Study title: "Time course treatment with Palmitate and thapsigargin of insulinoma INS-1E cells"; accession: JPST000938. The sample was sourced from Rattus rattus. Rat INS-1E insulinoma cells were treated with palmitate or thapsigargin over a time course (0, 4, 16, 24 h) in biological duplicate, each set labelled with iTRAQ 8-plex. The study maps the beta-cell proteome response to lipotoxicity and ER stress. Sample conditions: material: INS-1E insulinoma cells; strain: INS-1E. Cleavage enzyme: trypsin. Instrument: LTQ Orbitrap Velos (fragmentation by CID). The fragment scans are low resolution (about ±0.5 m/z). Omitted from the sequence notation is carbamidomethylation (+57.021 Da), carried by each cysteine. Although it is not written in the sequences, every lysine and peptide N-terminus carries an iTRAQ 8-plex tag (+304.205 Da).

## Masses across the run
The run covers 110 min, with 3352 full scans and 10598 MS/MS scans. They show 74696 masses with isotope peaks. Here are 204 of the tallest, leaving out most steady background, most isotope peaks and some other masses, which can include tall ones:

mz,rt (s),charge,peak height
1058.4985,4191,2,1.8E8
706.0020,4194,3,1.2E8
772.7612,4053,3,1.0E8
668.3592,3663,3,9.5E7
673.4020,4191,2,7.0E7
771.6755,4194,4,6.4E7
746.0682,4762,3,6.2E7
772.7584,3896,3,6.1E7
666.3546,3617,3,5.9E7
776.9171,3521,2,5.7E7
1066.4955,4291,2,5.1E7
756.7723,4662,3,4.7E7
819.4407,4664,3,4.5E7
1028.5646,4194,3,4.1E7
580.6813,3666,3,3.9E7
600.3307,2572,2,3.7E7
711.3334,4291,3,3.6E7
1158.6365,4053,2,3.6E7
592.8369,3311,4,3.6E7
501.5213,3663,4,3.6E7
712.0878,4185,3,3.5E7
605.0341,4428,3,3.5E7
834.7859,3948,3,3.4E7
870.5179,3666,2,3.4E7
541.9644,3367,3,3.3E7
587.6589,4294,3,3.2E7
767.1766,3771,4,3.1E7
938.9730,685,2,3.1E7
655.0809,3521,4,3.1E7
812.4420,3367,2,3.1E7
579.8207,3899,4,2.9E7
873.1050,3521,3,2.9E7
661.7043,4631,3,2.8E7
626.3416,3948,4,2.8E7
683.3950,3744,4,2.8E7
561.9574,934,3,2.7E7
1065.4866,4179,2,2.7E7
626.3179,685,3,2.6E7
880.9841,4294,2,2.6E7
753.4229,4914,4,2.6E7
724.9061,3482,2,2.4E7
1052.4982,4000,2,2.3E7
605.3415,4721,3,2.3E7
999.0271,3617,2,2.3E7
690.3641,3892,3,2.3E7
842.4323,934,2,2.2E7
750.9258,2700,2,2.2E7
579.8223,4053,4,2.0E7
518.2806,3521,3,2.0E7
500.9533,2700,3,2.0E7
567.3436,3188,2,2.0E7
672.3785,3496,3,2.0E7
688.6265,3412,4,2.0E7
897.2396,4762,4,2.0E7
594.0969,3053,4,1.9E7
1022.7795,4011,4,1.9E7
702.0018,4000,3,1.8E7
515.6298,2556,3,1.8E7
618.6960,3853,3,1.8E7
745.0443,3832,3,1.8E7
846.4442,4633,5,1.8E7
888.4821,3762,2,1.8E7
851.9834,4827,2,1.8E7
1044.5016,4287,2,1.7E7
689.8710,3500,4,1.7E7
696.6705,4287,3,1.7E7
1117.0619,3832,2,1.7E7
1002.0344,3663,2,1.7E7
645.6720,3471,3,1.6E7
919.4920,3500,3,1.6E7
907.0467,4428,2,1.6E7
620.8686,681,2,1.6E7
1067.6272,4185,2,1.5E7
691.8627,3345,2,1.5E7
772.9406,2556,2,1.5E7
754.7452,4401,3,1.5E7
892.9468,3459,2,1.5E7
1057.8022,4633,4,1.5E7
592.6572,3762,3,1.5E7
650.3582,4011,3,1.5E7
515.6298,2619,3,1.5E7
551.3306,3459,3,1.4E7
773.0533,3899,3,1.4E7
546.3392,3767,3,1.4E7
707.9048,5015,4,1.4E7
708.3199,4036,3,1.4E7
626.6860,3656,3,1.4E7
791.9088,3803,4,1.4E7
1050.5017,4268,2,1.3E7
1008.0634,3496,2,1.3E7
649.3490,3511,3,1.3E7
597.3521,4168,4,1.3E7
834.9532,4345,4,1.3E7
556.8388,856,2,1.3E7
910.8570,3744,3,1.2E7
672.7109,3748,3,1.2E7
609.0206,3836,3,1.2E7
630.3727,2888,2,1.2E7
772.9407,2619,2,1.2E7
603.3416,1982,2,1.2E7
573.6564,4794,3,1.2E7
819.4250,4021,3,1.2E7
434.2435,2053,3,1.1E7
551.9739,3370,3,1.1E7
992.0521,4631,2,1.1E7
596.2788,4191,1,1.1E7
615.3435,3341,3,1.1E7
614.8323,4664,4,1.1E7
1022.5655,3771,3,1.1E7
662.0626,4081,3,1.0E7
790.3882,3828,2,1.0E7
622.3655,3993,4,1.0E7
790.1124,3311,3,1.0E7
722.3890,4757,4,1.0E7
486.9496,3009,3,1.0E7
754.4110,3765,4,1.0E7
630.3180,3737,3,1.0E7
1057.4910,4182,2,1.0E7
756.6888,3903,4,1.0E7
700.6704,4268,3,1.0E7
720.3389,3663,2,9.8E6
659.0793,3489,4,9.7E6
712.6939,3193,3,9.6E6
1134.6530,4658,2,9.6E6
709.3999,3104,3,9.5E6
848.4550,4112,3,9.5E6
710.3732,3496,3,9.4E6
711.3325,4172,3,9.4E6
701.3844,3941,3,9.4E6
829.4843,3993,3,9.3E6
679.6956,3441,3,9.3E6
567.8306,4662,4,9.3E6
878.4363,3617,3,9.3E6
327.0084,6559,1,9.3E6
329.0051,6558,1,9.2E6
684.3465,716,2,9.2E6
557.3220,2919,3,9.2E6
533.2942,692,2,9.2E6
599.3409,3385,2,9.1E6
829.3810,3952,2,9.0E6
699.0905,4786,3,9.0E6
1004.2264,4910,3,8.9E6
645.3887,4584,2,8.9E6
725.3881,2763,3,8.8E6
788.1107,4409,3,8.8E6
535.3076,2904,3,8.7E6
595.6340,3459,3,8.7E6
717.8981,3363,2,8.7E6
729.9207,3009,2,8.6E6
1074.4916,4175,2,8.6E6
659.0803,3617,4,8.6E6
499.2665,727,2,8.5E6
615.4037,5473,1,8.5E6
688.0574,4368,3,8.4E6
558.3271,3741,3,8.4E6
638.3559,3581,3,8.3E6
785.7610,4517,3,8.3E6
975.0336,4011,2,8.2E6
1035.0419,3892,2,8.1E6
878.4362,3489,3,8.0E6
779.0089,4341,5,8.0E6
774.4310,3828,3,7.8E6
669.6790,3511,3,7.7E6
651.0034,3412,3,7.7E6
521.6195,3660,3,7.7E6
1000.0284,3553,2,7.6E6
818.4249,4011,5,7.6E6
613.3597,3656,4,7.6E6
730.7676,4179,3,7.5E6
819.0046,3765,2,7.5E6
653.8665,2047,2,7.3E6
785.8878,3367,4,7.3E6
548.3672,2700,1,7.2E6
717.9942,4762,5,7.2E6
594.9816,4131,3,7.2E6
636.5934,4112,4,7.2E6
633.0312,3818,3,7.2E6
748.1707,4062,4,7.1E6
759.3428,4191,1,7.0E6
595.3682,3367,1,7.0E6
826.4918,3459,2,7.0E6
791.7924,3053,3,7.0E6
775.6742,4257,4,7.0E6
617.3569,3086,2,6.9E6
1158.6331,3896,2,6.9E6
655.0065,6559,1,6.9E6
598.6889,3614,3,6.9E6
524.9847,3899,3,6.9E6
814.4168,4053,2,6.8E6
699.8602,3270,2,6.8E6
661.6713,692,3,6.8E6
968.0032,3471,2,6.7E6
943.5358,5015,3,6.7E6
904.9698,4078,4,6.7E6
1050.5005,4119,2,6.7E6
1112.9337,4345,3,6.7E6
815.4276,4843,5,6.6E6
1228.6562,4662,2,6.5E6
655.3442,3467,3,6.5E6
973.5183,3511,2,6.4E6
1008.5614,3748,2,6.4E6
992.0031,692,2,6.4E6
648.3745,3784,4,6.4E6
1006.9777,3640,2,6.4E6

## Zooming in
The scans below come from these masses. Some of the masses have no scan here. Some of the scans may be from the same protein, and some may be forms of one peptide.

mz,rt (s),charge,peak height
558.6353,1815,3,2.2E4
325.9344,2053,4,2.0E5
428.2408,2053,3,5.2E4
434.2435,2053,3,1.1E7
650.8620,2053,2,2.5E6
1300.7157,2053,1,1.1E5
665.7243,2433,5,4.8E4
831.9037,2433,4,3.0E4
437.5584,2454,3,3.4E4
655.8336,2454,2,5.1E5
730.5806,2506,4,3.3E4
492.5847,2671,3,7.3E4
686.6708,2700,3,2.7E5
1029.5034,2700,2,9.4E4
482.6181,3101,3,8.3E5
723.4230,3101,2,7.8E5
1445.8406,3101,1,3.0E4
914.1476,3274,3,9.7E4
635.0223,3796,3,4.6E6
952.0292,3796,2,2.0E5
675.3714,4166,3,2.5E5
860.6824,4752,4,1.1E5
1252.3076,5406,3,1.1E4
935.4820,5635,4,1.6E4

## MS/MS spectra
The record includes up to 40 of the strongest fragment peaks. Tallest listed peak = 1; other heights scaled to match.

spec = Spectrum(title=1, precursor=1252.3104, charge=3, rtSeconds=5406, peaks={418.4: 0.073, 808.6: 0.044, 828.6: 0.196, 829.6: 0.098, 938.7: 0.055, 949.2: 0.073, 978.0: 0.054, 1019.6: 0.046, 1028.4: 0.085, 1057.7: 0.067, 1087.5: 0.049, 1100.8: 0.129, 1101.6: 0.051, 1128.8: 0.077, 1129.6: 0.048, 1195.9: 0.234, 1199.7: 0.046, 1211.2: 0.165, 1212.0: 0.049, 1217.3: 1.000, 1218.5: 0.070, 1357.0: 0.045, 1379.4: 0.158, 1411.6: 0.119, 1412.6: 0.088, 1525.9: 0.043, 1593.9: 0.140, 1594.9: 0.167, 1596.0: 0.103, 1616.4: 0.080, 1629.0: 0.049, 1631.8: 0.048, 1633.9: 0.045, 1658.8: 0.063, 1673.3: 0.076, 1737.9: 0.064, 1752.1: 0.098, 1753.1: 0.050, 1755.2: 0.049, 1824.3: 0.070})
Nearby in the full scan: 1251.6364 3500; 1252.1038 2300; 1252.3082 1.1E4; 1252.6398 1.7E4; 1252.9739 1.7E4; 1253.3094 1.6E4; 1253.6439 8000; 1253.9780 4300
Putative IDs: {"LYQVEYAM[Dioxidation]EAIGHAGTCLGILANDGVLLAAER": "35%", "something unlisted": "65%"}
Source protein: Proteasome subunit alpha type-4 (Psma4, P21670, Rattus norvegicus), if the peptide is right
Annotation: 418.4 (b(1)) | 808.6 (b(4)) | 828.6 (y(8)) | 829.6 (y(8)+i) | 1057.7 (y(10)) | 1100.8 (b(6)) | 1128.8 (y(11)) | 1129.6 (y(11)+i) | 1211.2 (y(24)(2+)) | 1411.6 (y(14)) | 1412.6 (y(14)+i)

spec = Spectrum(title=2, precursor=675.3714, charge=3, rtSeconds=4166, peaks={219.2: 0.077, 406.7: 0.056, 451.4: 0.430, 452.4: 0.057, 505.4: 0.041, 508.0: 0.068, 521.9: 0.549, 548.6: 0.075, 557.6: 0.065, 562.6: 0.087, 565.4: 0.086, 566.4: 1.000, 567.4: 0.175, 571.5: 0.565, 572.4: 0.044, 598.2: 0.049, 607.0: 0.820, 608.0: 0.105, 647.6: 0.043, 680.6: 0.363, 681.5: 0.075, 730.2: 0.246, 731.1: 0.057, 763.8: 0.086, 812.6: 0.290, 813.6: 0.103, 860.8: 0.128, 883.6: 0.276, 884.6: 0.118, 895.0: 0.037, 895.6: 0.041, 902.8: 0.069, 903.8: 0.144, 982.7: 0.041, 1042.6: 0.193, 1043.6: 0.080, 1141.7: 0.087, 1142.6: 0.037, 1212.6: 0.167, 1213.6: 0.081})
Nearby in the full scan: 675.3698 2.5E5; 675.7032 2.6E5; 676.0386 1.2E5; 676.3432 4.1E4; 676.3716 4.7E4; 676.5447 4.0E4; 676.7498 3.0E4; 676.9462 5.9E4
Putative IDs: {"TVM[Oxidation]ENFVAFVDK": "99%"}
Source protein: Albumin (ALB, P02769, Bos taurus), a common contaminant
Annotation: 451.4 (y(1)) | 452.4 (y(1)+i) | 505.4 (b(2)) | 521.9 (b(6)(2+)) | 562.6 (b(7)-H2O(2+)) | 565.4 (y(7)(2+)) | 566.4 (y(2)) | 567.4 (y(2)+i) | 571.5 (b(7)(2+)) | 607.0 (b(8)(2+)) | 647.6 (y(3)-H2O) | 680.6 (b(9)(2+)) | 730.2 (b(10)(2+)) | 812.6 (y(4)) | 813.6 (y(4)+i) | 883.6 (y(5)) | 884.6 (y(5)+i) | 895.6 (b(5)) | 982.7 (y(6)) | 1042.6 (b(6)) | 1043.6 (b(6)+i) | 1141.7 (b(7)) | 1142.6 (b(7)+i) | 1212.6 (b(8)) | 1213.6 (b(8)+i)

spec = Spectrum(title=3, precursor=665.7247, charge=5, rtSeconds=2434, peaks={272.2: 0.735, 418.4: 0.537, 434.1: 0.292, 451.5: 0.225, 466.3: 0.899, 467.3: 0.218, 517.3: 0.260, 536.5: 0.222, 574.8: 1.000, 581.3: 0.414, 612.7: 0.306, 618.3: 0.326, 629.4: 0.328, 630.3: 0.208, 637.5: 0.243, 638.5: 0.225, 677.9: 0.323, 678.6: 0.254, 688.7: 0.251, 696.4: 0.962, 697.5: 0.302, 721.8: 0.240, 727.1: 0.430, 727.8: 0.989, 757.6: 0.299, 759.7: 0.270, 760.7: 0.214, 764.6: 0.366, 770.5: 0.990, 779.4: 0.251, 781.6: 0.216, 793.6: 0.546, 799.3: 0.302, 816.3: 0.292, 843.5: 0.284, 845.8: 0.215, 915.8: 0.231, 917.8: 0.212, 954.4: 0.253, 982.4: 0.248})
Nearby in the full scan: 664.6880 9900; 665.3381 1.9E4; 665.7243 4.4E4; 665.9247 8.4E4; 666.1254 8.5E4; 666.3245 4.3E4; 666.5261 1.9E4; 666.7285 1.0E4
Putative IDs: {"IVNGAYKHDDLQTDESSM[Oxidation]DDGHPR": "99%"}
Source protein: RAN binding protein 10 (Ranbp10, D3Z7Z5, Rattus norvegicus)
Annotation: 272.2 (y(2)) | 418.4 (b(1)) | 466.3 (y(4)) | 467.3 (y(4)+i) | 517.3 (b(2)) | 581.3 (y(5)) | 696.4 (y(6)) | 697.5 (y(6)+i) | 770.5 (b(15)(3+)) | 799.3 (b(16)(3+)) | 843.5 (y(7)) | 915.8 (b(19)(3+)) | 982.4 (b(12)(2+))

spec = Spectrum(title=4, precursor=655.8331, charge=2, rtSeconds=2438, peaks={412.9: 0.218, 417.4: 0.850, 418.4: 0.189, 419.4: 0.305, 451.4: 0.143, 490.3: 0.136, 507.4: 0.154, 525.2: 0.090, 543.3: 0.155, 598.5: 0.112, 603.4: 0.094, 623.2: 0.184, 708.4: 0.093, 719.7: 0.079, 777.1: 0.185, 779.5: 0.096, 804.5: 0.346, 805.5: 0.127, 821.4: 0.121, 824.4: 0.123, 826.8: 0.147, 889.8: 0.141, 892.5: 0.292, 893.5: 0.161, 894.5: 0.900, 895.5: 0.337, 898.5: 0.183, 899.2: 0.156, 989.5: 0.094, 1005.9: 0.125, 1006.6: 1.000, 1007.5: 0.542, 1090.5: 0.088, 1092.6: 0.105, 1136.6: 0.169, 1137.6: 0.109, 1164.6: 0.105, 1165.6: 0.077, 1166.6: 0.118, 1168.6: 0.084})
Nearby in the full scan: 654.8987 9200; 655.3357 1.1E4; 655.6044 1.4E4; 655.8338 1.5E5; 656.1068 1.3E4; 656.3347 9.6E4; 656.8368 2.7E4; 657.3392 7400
Putative IDs: {"NAW[Dioxidation]ADIER": "90%"}
Source protein: Sorting nexin-4 (Snx4, A0A8I6AAD8, Rattus norvegicus)
Annotation: 417.4 (y(3)) | 418.4 (y(3)+i) | 419.4 (b(1)) | 490.3 (b(2)) | 603.4 (y(5)) | 708.4 (b(3)) | 779.5 (b(4)) | 804.5 (y(6)-NH3) | 805.5 (y(6)-NH3+i) | 821.4 (y(6)) | 892.5 (y(7)) | 893.5 (y(7)+i) | 894.5 (b(5)) | 895.5 (b(5)+i) | 989.5 (b(6)-H2O) | 1136.6 (b(7)) | 1137.6 (b(7)+i)

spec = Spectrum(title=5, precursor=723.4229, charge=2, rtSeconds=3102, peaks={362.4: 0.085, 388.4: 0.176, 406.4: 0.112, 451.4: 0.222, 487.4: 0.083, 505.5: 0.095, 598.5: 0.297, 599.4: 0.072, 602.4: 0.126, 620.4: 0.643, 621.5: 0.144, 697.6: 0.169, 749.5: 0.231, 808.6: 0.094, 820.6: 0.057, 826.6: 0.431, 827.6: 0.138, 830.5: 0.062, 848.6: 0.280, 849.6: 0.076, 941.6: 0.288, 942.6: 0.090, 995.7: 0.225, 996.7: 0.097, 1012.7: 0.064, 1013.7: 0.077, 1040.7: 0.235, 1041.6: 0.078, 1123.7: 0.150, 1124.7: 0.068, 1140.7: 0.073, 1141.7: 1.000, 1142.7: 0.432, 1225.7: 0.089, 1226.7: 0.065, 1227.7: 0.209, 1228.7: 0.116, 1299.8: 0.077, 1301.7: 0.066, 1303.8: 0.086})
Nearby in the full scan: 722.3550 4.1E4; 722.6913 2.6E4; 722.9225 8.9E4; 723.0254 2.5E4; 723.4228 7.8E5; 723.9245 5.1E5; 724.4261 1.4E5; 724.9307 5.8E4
Putative IDs: {"TVDEVFK": "99%"}
Source protein: Phosphoinositide phospholipase C (Plcl2, F1M324, Rattus norvegicus)
Annotation: 406.4 (b(1)) | 451.4 (y(1)) | 487.4 (b(2)-H2O) | 505.5 (b(2)) | 598.5 (y(2)) | 599.4 (y(2)+i) | 602.4 (b(3)-H2O) | 620.4 (b(3)) | 621.5 (b(3)+i) | 697.6 (y(3)) | 749.5 (b(4)) | 808.6 (y(4)-H2O) | 820.6 (a(5)) | 826.6 (y(4)) | 827.6 (y(4)+i) | 830.5 (b(5)-H2O) | 848.6 (b(5)) | 849.6 (b(5)+i) | 941.6 (y(5)) | 942.6 (y(5)+i) | 995.7 (b(6)) | 996.7 (b(6)+i) | 1040.7 (y(6)) | 1041.6 (y(6)+i)

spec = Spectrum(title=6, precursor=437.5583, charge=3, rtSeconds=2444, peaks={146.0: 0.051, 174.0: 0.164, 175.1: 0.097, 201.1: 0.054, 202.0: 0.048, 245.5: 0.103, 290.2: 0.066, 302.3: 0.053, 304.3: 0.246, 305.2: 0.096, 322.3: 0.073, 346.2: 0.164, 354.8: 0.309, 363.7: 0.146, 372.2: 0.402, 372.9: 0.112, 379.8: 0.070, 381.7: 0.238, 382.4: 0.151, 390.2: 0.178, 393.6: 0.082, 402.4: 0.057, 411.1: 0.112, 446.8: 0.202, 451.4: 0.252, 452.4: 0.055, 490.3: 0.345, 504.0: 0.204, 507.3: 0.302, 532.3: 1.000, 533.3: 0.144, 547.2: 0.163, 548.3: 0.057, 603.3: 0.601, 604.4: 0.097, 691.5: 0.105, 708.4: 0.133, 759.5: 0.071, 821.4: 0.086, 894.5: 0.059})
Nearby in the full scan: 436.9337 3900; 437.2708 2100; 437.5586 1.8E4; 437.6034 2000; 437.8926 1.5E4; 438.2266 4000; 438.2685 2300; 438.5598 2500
The same neutral mass as scan 4, in a different charge state and at about the same time. Shared peaks include scan 4's b(2), b(3), b(5), y(5) and y(6).
Putative IDs: {"NAW[Dioxidation]ADIER": "90%"}
Source protein: Sorting nexin-4 (Snx4, A0A8I6AAD8, Rattus norvegicus)
Annotation: 175.1 (y(1)) | 302.3 (y(5)(2+)) | 304.3 (y(2)) | 354.8 (b(3)(2+)) | 390.2 (b(4)(2+)) | 402.4 (y(6)-H2O(2+)) | 411.1 (y(6)(2+)) | 446.8 (y(7)(2+)) | 490.3 (b(2)) | 532.3 (y(4)) | 533.3 (y(4)+i) | 603.3 (y(5)) | 604.4 (y(5)+i) | 691.5 (b(3)-NH3) | 708.4 (b(3)) | 821.4 (y(6)) | 894.5 (b(5))

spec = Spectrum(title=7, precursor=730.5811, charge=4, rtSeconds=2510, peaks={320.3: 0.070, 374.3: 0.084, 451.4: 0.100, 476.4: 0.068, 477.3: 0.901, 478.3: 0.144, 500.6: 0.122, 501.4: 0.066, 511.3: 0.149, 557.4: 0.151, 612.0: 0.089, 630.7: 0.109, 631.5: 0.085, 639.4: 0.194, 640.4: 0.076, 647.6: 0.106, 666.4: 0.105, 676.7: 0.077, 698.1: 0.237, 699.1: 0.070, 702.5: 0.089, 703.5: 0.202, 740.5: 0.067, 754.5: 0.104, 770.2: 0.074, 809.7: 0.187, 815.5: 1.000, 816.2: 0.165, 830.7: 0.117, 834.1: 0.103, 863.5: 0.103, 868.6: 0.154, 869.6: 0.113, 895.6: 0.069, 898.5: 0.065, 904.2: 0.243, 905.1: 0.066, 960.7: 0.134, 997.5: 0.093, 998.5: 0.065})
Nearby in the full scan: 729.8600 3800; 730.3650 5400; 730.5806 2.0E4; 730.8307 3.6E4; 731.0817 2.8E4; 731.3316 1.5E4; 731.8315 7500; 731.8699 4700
Putative IDs: {"GDPECHLFYNEQQENDGAHAQR": "99%"}
Source protein: Insulin-like growth factor-binding protein 2 (Igfbp2, P12843, Rattus norvegicus)
Annotation: 320.3 (y(6)(2+)) | 374.3 (y(3)) | 477.3 (b(2)) | 478.3 (b(2)+i) | 511.3 (y(4)) | 639.4 (y(6)) | 640.4 (y(6)+i) | 703.5 (b(4)) | 754.5 (y(7)) | 815.5 (y(20)(3+)) | 830.7 (y(14)(2+)) | 834.1 (b(11)(2+)) | 863.5 (b(5)) | 868.6 (y(8)) | 904.2 (y(15)(2+)) | 960.7 (y(16)(2+)) | 997.5 (y(9)) | 998.5 (y(9)+i)

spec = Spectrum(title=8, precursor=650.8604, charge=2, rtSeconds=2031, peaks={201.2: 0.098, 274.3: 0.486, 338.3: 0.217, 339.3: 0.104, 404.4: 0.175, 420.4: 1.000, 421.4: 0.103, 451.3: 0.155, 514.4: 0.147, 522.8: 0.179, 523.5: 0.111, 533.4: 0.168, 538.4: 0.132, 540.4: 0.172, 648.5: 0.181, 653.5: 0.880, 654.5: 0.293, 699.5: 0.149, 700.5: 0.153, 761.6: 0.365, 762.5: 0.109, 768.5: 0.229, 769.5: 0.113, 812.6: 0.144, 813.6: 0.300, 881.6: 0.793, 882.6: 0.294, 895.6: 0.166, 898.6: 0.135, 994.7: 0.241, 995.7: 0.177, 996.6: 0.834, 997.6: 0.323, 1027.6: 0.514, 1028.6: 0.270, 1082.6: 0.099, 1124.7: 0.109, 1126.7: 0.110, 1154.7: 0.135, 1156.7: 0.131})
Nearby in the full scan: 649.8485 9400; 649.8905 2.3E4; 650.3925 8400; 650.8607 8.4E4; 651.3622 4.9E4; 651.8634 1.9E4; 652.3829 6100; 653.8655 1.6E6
Putative IDs: {"DIDIHEVR": "99%"}
Source protein: Heterogeneous nuclear ribonucleoprotein U (Hnrnpu, Q6IMY8, Rattus norvegicus)
Annotation: 274.3 (y(2)) | 420.4 (b(1)) | 421.4 (b(1)+i) | 514.4 (b(6)(2+)) | 523.5 (y(4)-NH3) | 533.4 (b(2)) | 540.4 (y(4)) | 648.5 (b(3)) | 653.5 (y(5)) | 654.5 (y(5)+i) | 761.6 (b(4)) | 762.5 (b(4)+i) | 768.5 (y(6)) | 769.5 (y(6)+i) | 881.6 (y(7)) | 882.6 (y(7)+i) | 898.6 (b(5)) | 1027.6 (b(6)) | 1028.6 (b(6)+i) | 1126.7 (b(7))

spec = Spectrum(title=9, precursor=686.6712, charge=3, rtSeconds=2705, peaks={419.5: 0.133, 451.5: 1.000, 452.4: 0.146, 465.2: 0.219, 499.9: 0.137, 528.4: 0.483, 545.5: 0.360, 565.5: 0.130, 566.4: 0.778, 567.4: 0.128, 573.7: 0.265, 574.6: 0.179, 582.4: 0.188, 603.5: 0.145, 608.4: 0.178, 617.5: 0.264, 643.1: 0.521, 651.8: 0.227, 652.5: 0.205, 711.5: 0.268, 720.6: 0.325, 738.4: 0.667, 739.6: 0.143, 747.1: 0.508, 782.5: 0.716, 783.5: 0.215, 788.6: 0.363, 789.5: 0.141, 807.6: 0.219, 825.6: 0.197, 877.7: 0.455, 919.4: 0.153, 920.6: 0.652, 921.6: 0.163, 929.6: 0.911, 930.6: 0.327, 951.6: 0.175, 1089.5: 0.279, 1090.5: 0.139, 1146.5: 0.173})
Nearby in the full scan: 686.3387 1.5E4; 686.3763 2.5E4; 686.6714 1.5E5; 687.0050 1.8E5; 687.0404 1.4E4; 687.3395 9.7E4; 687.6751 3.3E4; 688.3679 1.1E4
Putative IDs: {"NYEAFCGSSATDK": "99%"}
Source protein: Adenylyltransferase and sulfurtransferase MOCS3 (Mocs3, A0ABK0L1R3, Rattus norvegicus)
Annotation: 419.5 (b(1)) | 451.5 (y(1)) | 452.4 (y(1)+i) | 545.5 (b(6)(2+)) | 566.4 (y(2)) | 567.4 (y(2)+i) | 573.7 (b(7)(2+)) | 582.4 (b(2)) | 608.4 (b(8)-H2O(2+)) | 617.5 (b(8)(2+)) | 711.5 (b(3)) | 738.4 (y(4)) | 739.6 (y(4)+i) | 747.1 (b(11)(2+)) | 782.5 (b(4)) | 783.5 (b(4)+i) | 807.6 (y(5)-H2O) | 825.6 (y(5)) | 929.6 (b(5)) | 930.6 (b(5)+i) | 951.6 (y(7)-H2O) | 1089.5 (b(6)) | 1090.5 (b(6)+i) | 1146.5 (b(7))

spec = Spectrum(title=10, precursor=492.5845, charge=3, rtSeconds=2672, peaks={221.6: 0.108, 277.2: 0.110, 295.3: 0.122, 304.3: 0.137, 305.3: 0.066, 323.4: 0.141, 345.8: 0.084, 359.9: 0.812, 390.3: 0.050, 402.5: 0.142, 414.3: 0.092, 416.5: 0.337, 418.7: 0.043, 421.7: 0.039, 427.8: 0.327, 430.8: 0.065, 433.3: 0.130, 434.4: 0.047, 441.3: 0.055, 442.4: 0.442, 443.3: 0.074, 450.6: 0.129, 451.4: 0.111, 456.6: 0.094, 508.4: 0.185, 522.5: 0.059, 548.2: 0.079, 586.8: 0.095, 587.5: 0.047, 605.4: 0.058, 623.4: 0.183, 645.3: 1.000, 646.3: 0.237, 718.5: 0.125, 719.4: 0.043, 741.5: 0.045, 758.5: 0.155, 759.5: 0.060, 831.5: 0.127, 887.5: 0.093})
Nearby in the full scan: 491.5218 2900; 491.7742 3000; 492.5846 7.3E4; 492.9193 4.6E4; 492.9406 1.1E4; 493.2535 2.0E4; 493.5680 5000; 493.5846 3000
Putative IDs: {"HFEIPDEER": "99%"}
Source protein: Inositol polyphosphate 5-phosphatase OCRL (Ocrl, D3ZGS3, Rattus norvegicus)
Annotation: 295.3 (b(2)(2+)) | 304.3 (y(2)) | 323.4 (y(5)(2+)) | 359.9 (b(3)(2+)) | 414.3 (a(1)) | 416.5 (b(4)(2+)) | 433.3 (y(3)) | 434.4 (y(3)+i) | 442.4 (b(1)) | 443.3 (b(1)+i) | 522.5 (b(6)(2+)) | 548.2 (y(4)) | 586.8 (b(7)(2+)) | 645.3 (y(5)) | 646.3 (y(5)+i) | 718.5 (b(3)) | 719.4 (b(3)+i) | 741.5 (y(6)-NH3) | 758.5 (y(6)) | 759.5 (y(6)+i) | 831.5 (b(4)) | 887.5 (y(7))

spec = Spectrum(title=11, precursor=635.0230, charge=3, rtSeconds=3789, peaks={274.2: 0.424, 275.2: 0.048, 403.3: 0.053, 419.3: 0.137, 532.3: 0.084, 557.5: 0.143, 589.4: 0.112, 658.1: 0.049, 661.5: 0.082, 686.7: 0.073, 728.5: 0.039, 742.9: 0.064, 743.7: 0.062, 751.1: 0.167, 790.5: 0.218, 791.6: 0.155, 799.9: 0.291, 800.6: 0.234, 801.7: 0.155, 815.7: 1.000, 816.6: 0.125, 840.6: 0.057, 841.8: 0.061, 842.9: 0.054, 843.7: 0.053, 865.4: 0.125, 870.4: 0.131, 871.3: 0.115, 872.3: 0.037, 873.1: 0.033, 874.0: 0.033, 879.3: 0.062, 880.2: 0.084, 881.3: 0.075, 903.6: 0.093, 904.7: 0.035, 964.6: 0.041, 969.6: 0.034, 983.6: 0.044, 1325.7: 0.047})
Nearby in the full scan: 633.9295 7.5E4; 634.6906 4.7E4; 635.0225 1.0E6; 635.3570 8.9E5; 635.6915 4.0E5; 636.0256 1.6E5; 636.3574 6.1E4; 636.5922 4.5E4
Putative IDs: {"NIEEILAARGEEVR": "99%"}
Source protein: DNL-type zinc finger (Dnlz, D3ZWJ1, Rattus norvegicus)
Annotation: 274.2 (y(2)) | 403.3 (y(3)) | 419.3 (b(1)) | 532.3 (y(4)) | 557.5 (y(10)(2+)) | 589.4 (y(5)) | 658.1 (b(9)(2+)) | 661.5 (b(3)) | 728.5 (y(6)-NH3) | 742.9 (y(13)(2+)) | 751.1 (b(11)(2+)) | 790.5 (b(4)) | 815.7 (b(12)(2+)) | 865.4 (b(13)(2+)) | 870.4 (y(8)-NH3) | 903.6 (b(5)) | 904.7 (b(5)+i) | 983.6 (y(9)-NH3)

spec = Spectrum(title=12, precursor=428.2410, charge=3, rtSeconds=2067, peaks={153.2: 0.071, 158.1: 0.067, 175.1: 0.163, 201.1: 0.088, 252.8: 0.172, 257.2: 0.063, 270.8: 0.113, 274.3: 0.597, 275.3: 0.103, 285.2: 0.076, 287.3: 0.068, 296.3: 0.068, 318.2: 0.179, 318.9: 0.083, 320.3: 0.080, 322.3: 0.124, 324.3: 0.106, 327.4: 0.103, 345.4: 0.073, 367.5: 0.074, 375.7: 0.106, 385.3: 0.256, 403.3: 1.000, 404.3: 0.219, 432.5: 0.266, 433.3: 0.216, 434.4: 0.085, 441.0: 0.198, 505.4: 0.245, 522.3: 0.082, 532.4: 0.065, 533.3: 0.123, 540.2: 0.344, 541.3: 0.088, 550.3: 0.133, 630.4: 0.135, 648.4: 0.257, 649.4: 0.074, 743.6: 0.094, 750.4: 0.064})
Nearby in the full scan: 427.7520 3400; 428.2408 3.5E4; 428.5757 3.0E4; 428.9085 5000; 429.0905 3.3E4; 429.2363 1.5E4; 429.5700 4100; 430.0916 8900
Putative IDs: unknown

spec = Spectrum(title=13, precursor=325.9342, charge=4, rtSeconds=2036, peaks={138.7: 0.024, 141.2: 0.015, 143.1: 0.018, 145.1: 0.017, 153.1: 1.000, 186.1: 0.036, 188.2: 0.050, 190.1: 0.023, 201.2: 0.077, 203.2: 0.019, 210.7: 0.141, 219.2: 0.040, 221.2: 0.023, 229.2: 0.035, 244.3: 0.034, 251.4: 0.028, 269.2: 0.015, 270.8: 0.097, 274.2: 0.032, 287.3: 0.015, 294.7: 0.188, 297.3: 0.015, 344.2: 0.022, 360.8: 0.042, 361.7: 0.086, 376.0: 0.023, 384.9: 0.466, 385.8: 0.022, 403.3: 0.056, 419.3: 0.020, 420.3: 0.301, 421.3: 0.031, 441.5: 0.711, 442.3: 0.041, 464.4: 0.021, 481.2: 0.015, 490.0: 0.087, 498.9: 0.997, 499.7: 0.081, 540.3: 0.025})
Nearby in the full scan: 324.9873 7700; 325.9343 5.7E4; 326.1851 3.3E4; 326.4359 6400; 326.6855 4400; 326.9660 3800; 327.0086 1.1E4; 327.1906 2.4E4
The same neutral mass as scan 8, in a different charge state and at about the same time. Shared peaks include scan 8's b(1), y(2) and y(4).
Putative IDs: {"DIDIHEVR": "90%"}
Source protein: Heterogeneous nuclear ribonucleoprotein U (Hnrnpu, Q6IMY8, Rattus norvegicus)
Annotation: 210.7 (b(1)(2+)) | 270.8 (y(4)(2+)) | 274.2 (y(2)) | 294.7 (y(7)(3+)) | 384.9 (y(6)(2+)) | 403.3 (y(3)) | 420.3 (b(1)) | 421.3 (b(1)+i) | 441.5 (y(7)(2+)) | 540.3 (y(4))

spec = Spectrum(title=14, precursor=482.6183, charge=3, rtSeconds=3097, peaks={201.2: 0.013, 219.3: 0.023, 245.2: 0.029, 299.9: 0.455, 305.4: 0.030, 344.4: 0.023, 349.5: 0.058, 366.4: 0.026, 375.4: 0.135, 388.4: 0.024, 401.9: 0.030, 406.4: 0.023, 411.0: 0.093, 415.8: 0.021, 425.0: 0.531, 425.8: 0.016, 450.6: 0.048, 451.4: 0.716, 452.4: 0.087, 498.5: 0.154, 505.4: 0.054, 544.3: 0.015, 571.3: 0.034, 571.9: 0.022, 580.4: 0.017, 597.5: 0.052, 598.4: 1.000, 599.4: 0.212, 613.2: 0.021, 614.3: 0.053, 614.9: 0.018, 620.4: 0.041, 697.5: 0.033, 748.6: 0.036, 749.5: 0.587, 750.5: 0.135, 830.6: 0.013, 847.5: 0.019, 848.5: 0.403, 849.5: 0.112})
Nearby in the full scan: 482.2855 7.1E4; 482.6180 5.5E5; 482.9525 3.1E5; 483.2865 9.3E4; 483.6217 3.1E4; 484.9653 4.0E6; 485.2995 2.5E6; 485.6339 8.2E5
Same neutral mass as scan 5, in a different charge state and at about the same time. Recurring here: that scan's b(1), b(2), b(3), b(4), b(5), y(1), y(2) and y(3).
Putative IDs: {"TVDEVFK": "99%"}
Source protein: Phosphoinositide phospholipase C (Plcl2, F1M324, Rattus norvegicus)
Annotation: 299.9 (y(2)(2+)) | 349.5 (y(3)(2+)) | 366.4 (b(4)-H2O(2+)) | 375.4 (b(4)(2+)) | 406.4 (b(1)) | 415.8 (b(5)-H2O(2+)) | 425.0 (b(5)(2+)) | 451.4 (y(1)) | 452.4 (y(1)+i) | 498.5 (b(6)(2+)) | 505.4 (b(2)) | 598.4 (y(2)) | 599.4 (y(2)+i) | 620.4 (b(3)) | 697.5 (y(3)) | 749.5 (b(4)) | 750.5 (b(4)+i) | 848.5 (b(5)) | 849.5 (b(5)+i)

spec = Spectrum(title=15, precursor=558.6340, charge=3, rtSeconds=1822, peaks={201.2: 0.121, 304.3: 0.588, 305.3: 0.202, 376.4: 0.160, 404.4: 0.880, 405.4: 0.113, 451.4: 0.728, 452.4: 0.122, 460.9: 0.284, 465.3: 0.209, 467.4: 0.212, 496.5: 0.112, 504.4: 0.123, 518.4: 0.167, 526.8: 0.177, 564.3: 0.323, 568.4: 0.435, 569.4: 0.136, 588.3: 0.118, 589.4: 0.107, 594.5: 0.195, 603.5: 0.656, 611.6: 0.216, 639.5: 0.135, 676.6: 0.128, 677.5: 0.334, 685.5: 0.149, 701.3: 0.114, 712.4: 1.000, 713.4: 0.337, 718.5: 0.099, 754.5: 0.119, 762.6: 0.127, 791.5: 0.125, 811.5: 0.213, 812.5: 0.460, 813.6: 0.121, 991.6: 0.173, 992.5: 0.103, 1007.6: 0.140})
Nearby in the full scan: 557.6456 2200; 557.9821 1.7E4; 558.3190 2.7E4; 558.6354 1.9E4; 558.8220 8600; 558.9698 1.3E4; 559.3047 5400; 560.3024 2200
Putative IDs: {"CVLNEDSTK": "90%"}
Source protein: RNA polymerase II subunit B1 CTD phosphatase Rpap2 (Rpap2, Q5I0E6, Rattus norvegicus)
Annotation: 451.4 (y(1)) | 452.4 (y(1)+i) | 460.9 (b(5)(2+)) | 465.3 (b(1)) | 518.4 (b(6)(2+)) | 564.3 (b(2)) | 603.5 (b(8)-H2O(2+)) | 639.5 (y(3)) | 677.5 (b(3)) | 754.5 (y(4)) | 791.5 (b(4))

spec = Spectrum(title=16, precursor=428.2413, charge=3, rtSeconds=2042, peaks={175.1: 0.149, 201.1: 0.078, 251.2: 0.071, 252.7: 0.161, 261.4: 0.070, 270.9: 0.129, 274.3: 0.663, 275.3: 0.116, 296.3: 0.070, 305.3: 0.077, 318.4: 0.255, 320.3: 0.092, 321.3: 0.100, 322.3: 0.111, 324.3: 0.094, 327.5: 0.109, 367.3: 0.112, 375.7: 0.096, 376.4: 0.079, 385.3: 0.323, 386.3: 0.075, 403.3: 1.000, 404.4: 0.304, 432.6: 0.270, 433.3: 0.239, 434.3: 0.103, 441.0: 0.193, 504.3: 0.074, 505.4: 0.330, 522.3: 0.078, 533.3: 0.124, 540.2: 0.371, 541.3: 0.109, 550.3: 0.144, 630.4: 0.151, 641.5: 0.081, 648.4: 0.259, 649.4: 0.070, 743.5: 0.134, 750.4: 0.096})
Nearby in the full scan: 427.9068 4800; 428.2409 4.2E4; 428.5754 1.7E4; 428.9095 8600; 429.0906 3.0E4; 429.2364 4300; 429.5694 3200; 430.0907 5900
Putative IDs: unidentified

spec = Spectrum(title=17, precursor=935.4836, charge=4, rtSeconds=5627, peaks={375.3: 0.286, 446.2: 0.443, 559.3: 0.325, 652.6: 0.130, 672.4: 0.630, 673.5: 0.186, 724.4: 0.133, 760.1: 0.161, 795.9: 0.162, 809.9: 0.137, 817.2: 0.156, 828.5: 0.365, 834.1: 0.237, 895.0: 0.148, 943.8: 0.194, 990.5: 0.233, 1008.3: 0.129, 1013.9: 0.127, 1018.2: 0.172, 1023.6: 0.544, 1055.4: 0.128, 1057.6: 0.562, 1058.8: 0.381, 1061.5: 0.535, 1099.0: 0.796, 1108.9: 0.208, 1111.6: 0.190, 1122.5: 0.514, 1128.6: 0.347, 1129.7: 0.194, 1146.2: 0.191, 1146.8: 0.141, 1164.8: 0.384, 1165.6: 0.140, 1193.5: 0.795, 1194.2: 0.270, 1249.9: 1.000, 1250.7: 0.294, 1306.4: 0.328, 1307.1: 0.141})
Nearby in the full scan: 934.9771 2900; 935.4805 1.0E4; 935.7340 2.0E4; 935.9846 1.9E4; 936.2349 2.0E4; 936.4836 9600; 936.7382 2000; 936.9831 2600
Putative IDs: {"LYQVEYAM[Oxidation]EAIGHAGTCLGILANDGVLLAAER": "90%"}
Source protein: Proteasome subunit alpha type-4 (Psma4, P21670, Rattus norvegicus)
Annotation: 375.3 (y(3)) | 446.2 (y(4)) | 559.3 (y(5)) | 672.4 (y(6)) | 673.5 (y(6)+i) | 724.4 (b(9)(2+)) | 760.1 (b(10)(2+)) | 828.5 (y(8)) | 834.1 (y(16)-H2O(2+)) | 1057.6 (y(10)) | 1058.8 (y(10)+i) | 1128.6 (y(11)) | 1129.7 (y(11)+i) | 1146.8 (y(23)(2+)) | 1164.8 (b(18)(2+)) | 1193.5 (b(19)(2+)) | 1249.9 (b(20)(2+)) | 1306.4 (b(21)(2+))

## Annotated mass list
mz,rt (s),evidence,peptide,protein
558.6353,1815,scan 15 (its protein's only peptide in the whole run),CVLNEDSTK,Rpap2 (rests on one peptide)
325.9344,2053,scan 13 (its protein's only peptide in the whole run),DIDIHEVR,Hnrnpu (rests on one peptide)
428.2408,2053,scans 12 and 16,unlabelled,-
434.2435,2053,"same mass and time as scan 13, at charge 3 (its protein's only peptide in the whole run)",DIDIHEVR,Hnrnpu (rests on one peptide)
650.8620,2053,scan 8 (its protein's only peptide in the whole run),DIDIHEVR,Hnrnpu (rests on one peptide)
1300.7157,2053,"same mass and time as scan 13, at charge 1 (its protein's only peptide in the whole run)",DIDIHEVR,Hnrnpu (rests on one peptide)
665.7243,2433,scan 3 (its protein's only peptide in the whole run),IVNGAYKHDDLQTDESSM[Oxidation]DDGHPR,Ranbp10 (rests on one peptide)
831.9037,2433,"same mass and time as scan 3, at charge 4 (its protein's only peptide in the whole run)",IVNGAYKHDDLQTDESSM[Oxidation]DDGHPR,Ranbp10 (rests on one peptide)
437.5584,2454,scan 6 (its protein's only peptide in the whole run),NAW[Dioxidation]ADIER,Snx4 (rests on one peptide)
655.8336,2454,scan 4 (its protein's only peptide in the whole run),NAW[Dioxidation]ADIER,Snx4 (rests on one peptide)
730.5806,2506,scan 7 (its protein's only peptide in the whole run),GDPECHLFYNEQQENDGAHAQR,Igfbp2 (rests on one peptide)
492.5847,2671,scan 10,HFEIPDEER,Ocrl
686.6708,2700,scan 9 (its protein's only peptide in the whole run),NYEAFCGSSATDK,Mocs3 (rests on one peptide)
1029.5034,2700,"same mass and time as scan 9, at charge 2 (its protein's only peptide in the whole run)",NYEAFCGSSATDK,Mocs3 (rests on one peptide)
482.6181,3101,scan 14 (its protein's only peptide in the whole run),TVDEVFK,Plcl2 (rests on one peptide)
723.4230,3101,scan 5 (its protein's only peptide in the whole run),TVDEVFK,Plcl2 (rests on one peptide)
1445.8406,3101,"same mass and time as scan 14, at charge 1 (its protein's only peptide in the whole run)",TVDEVFK,Plcl2 (rests on one peptide)
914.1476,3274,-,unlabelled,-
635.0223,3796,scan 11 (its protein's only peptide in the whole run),NIEEILAARGEEVR,Dnlz (rests on one peptide)
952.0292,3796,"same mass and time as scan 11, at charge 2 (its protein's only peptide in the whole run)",NIEEILAARGEEVR,Dnlz (rests on one peptide)
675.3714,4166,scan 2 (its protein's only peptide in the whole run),TVM[Oxidation]ENFVAFVDK,"ALB of Bos taurus, a contaminant (rests on one peptide)"
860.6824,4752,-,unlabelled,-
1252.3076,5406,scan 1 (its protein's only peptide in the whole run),LYQVEYAM[Dioxidation]EAIGHAGTCLGILANDGVLLAAER (only a guess),"Psma4, if the peptide is right (rests on one peptide)"
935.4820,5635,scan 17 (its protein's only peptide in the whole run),LYQVEYAM[Oxidation]EAIGHAGTCLGILANDGVLLAAER,Psma4 (rests on one peptide)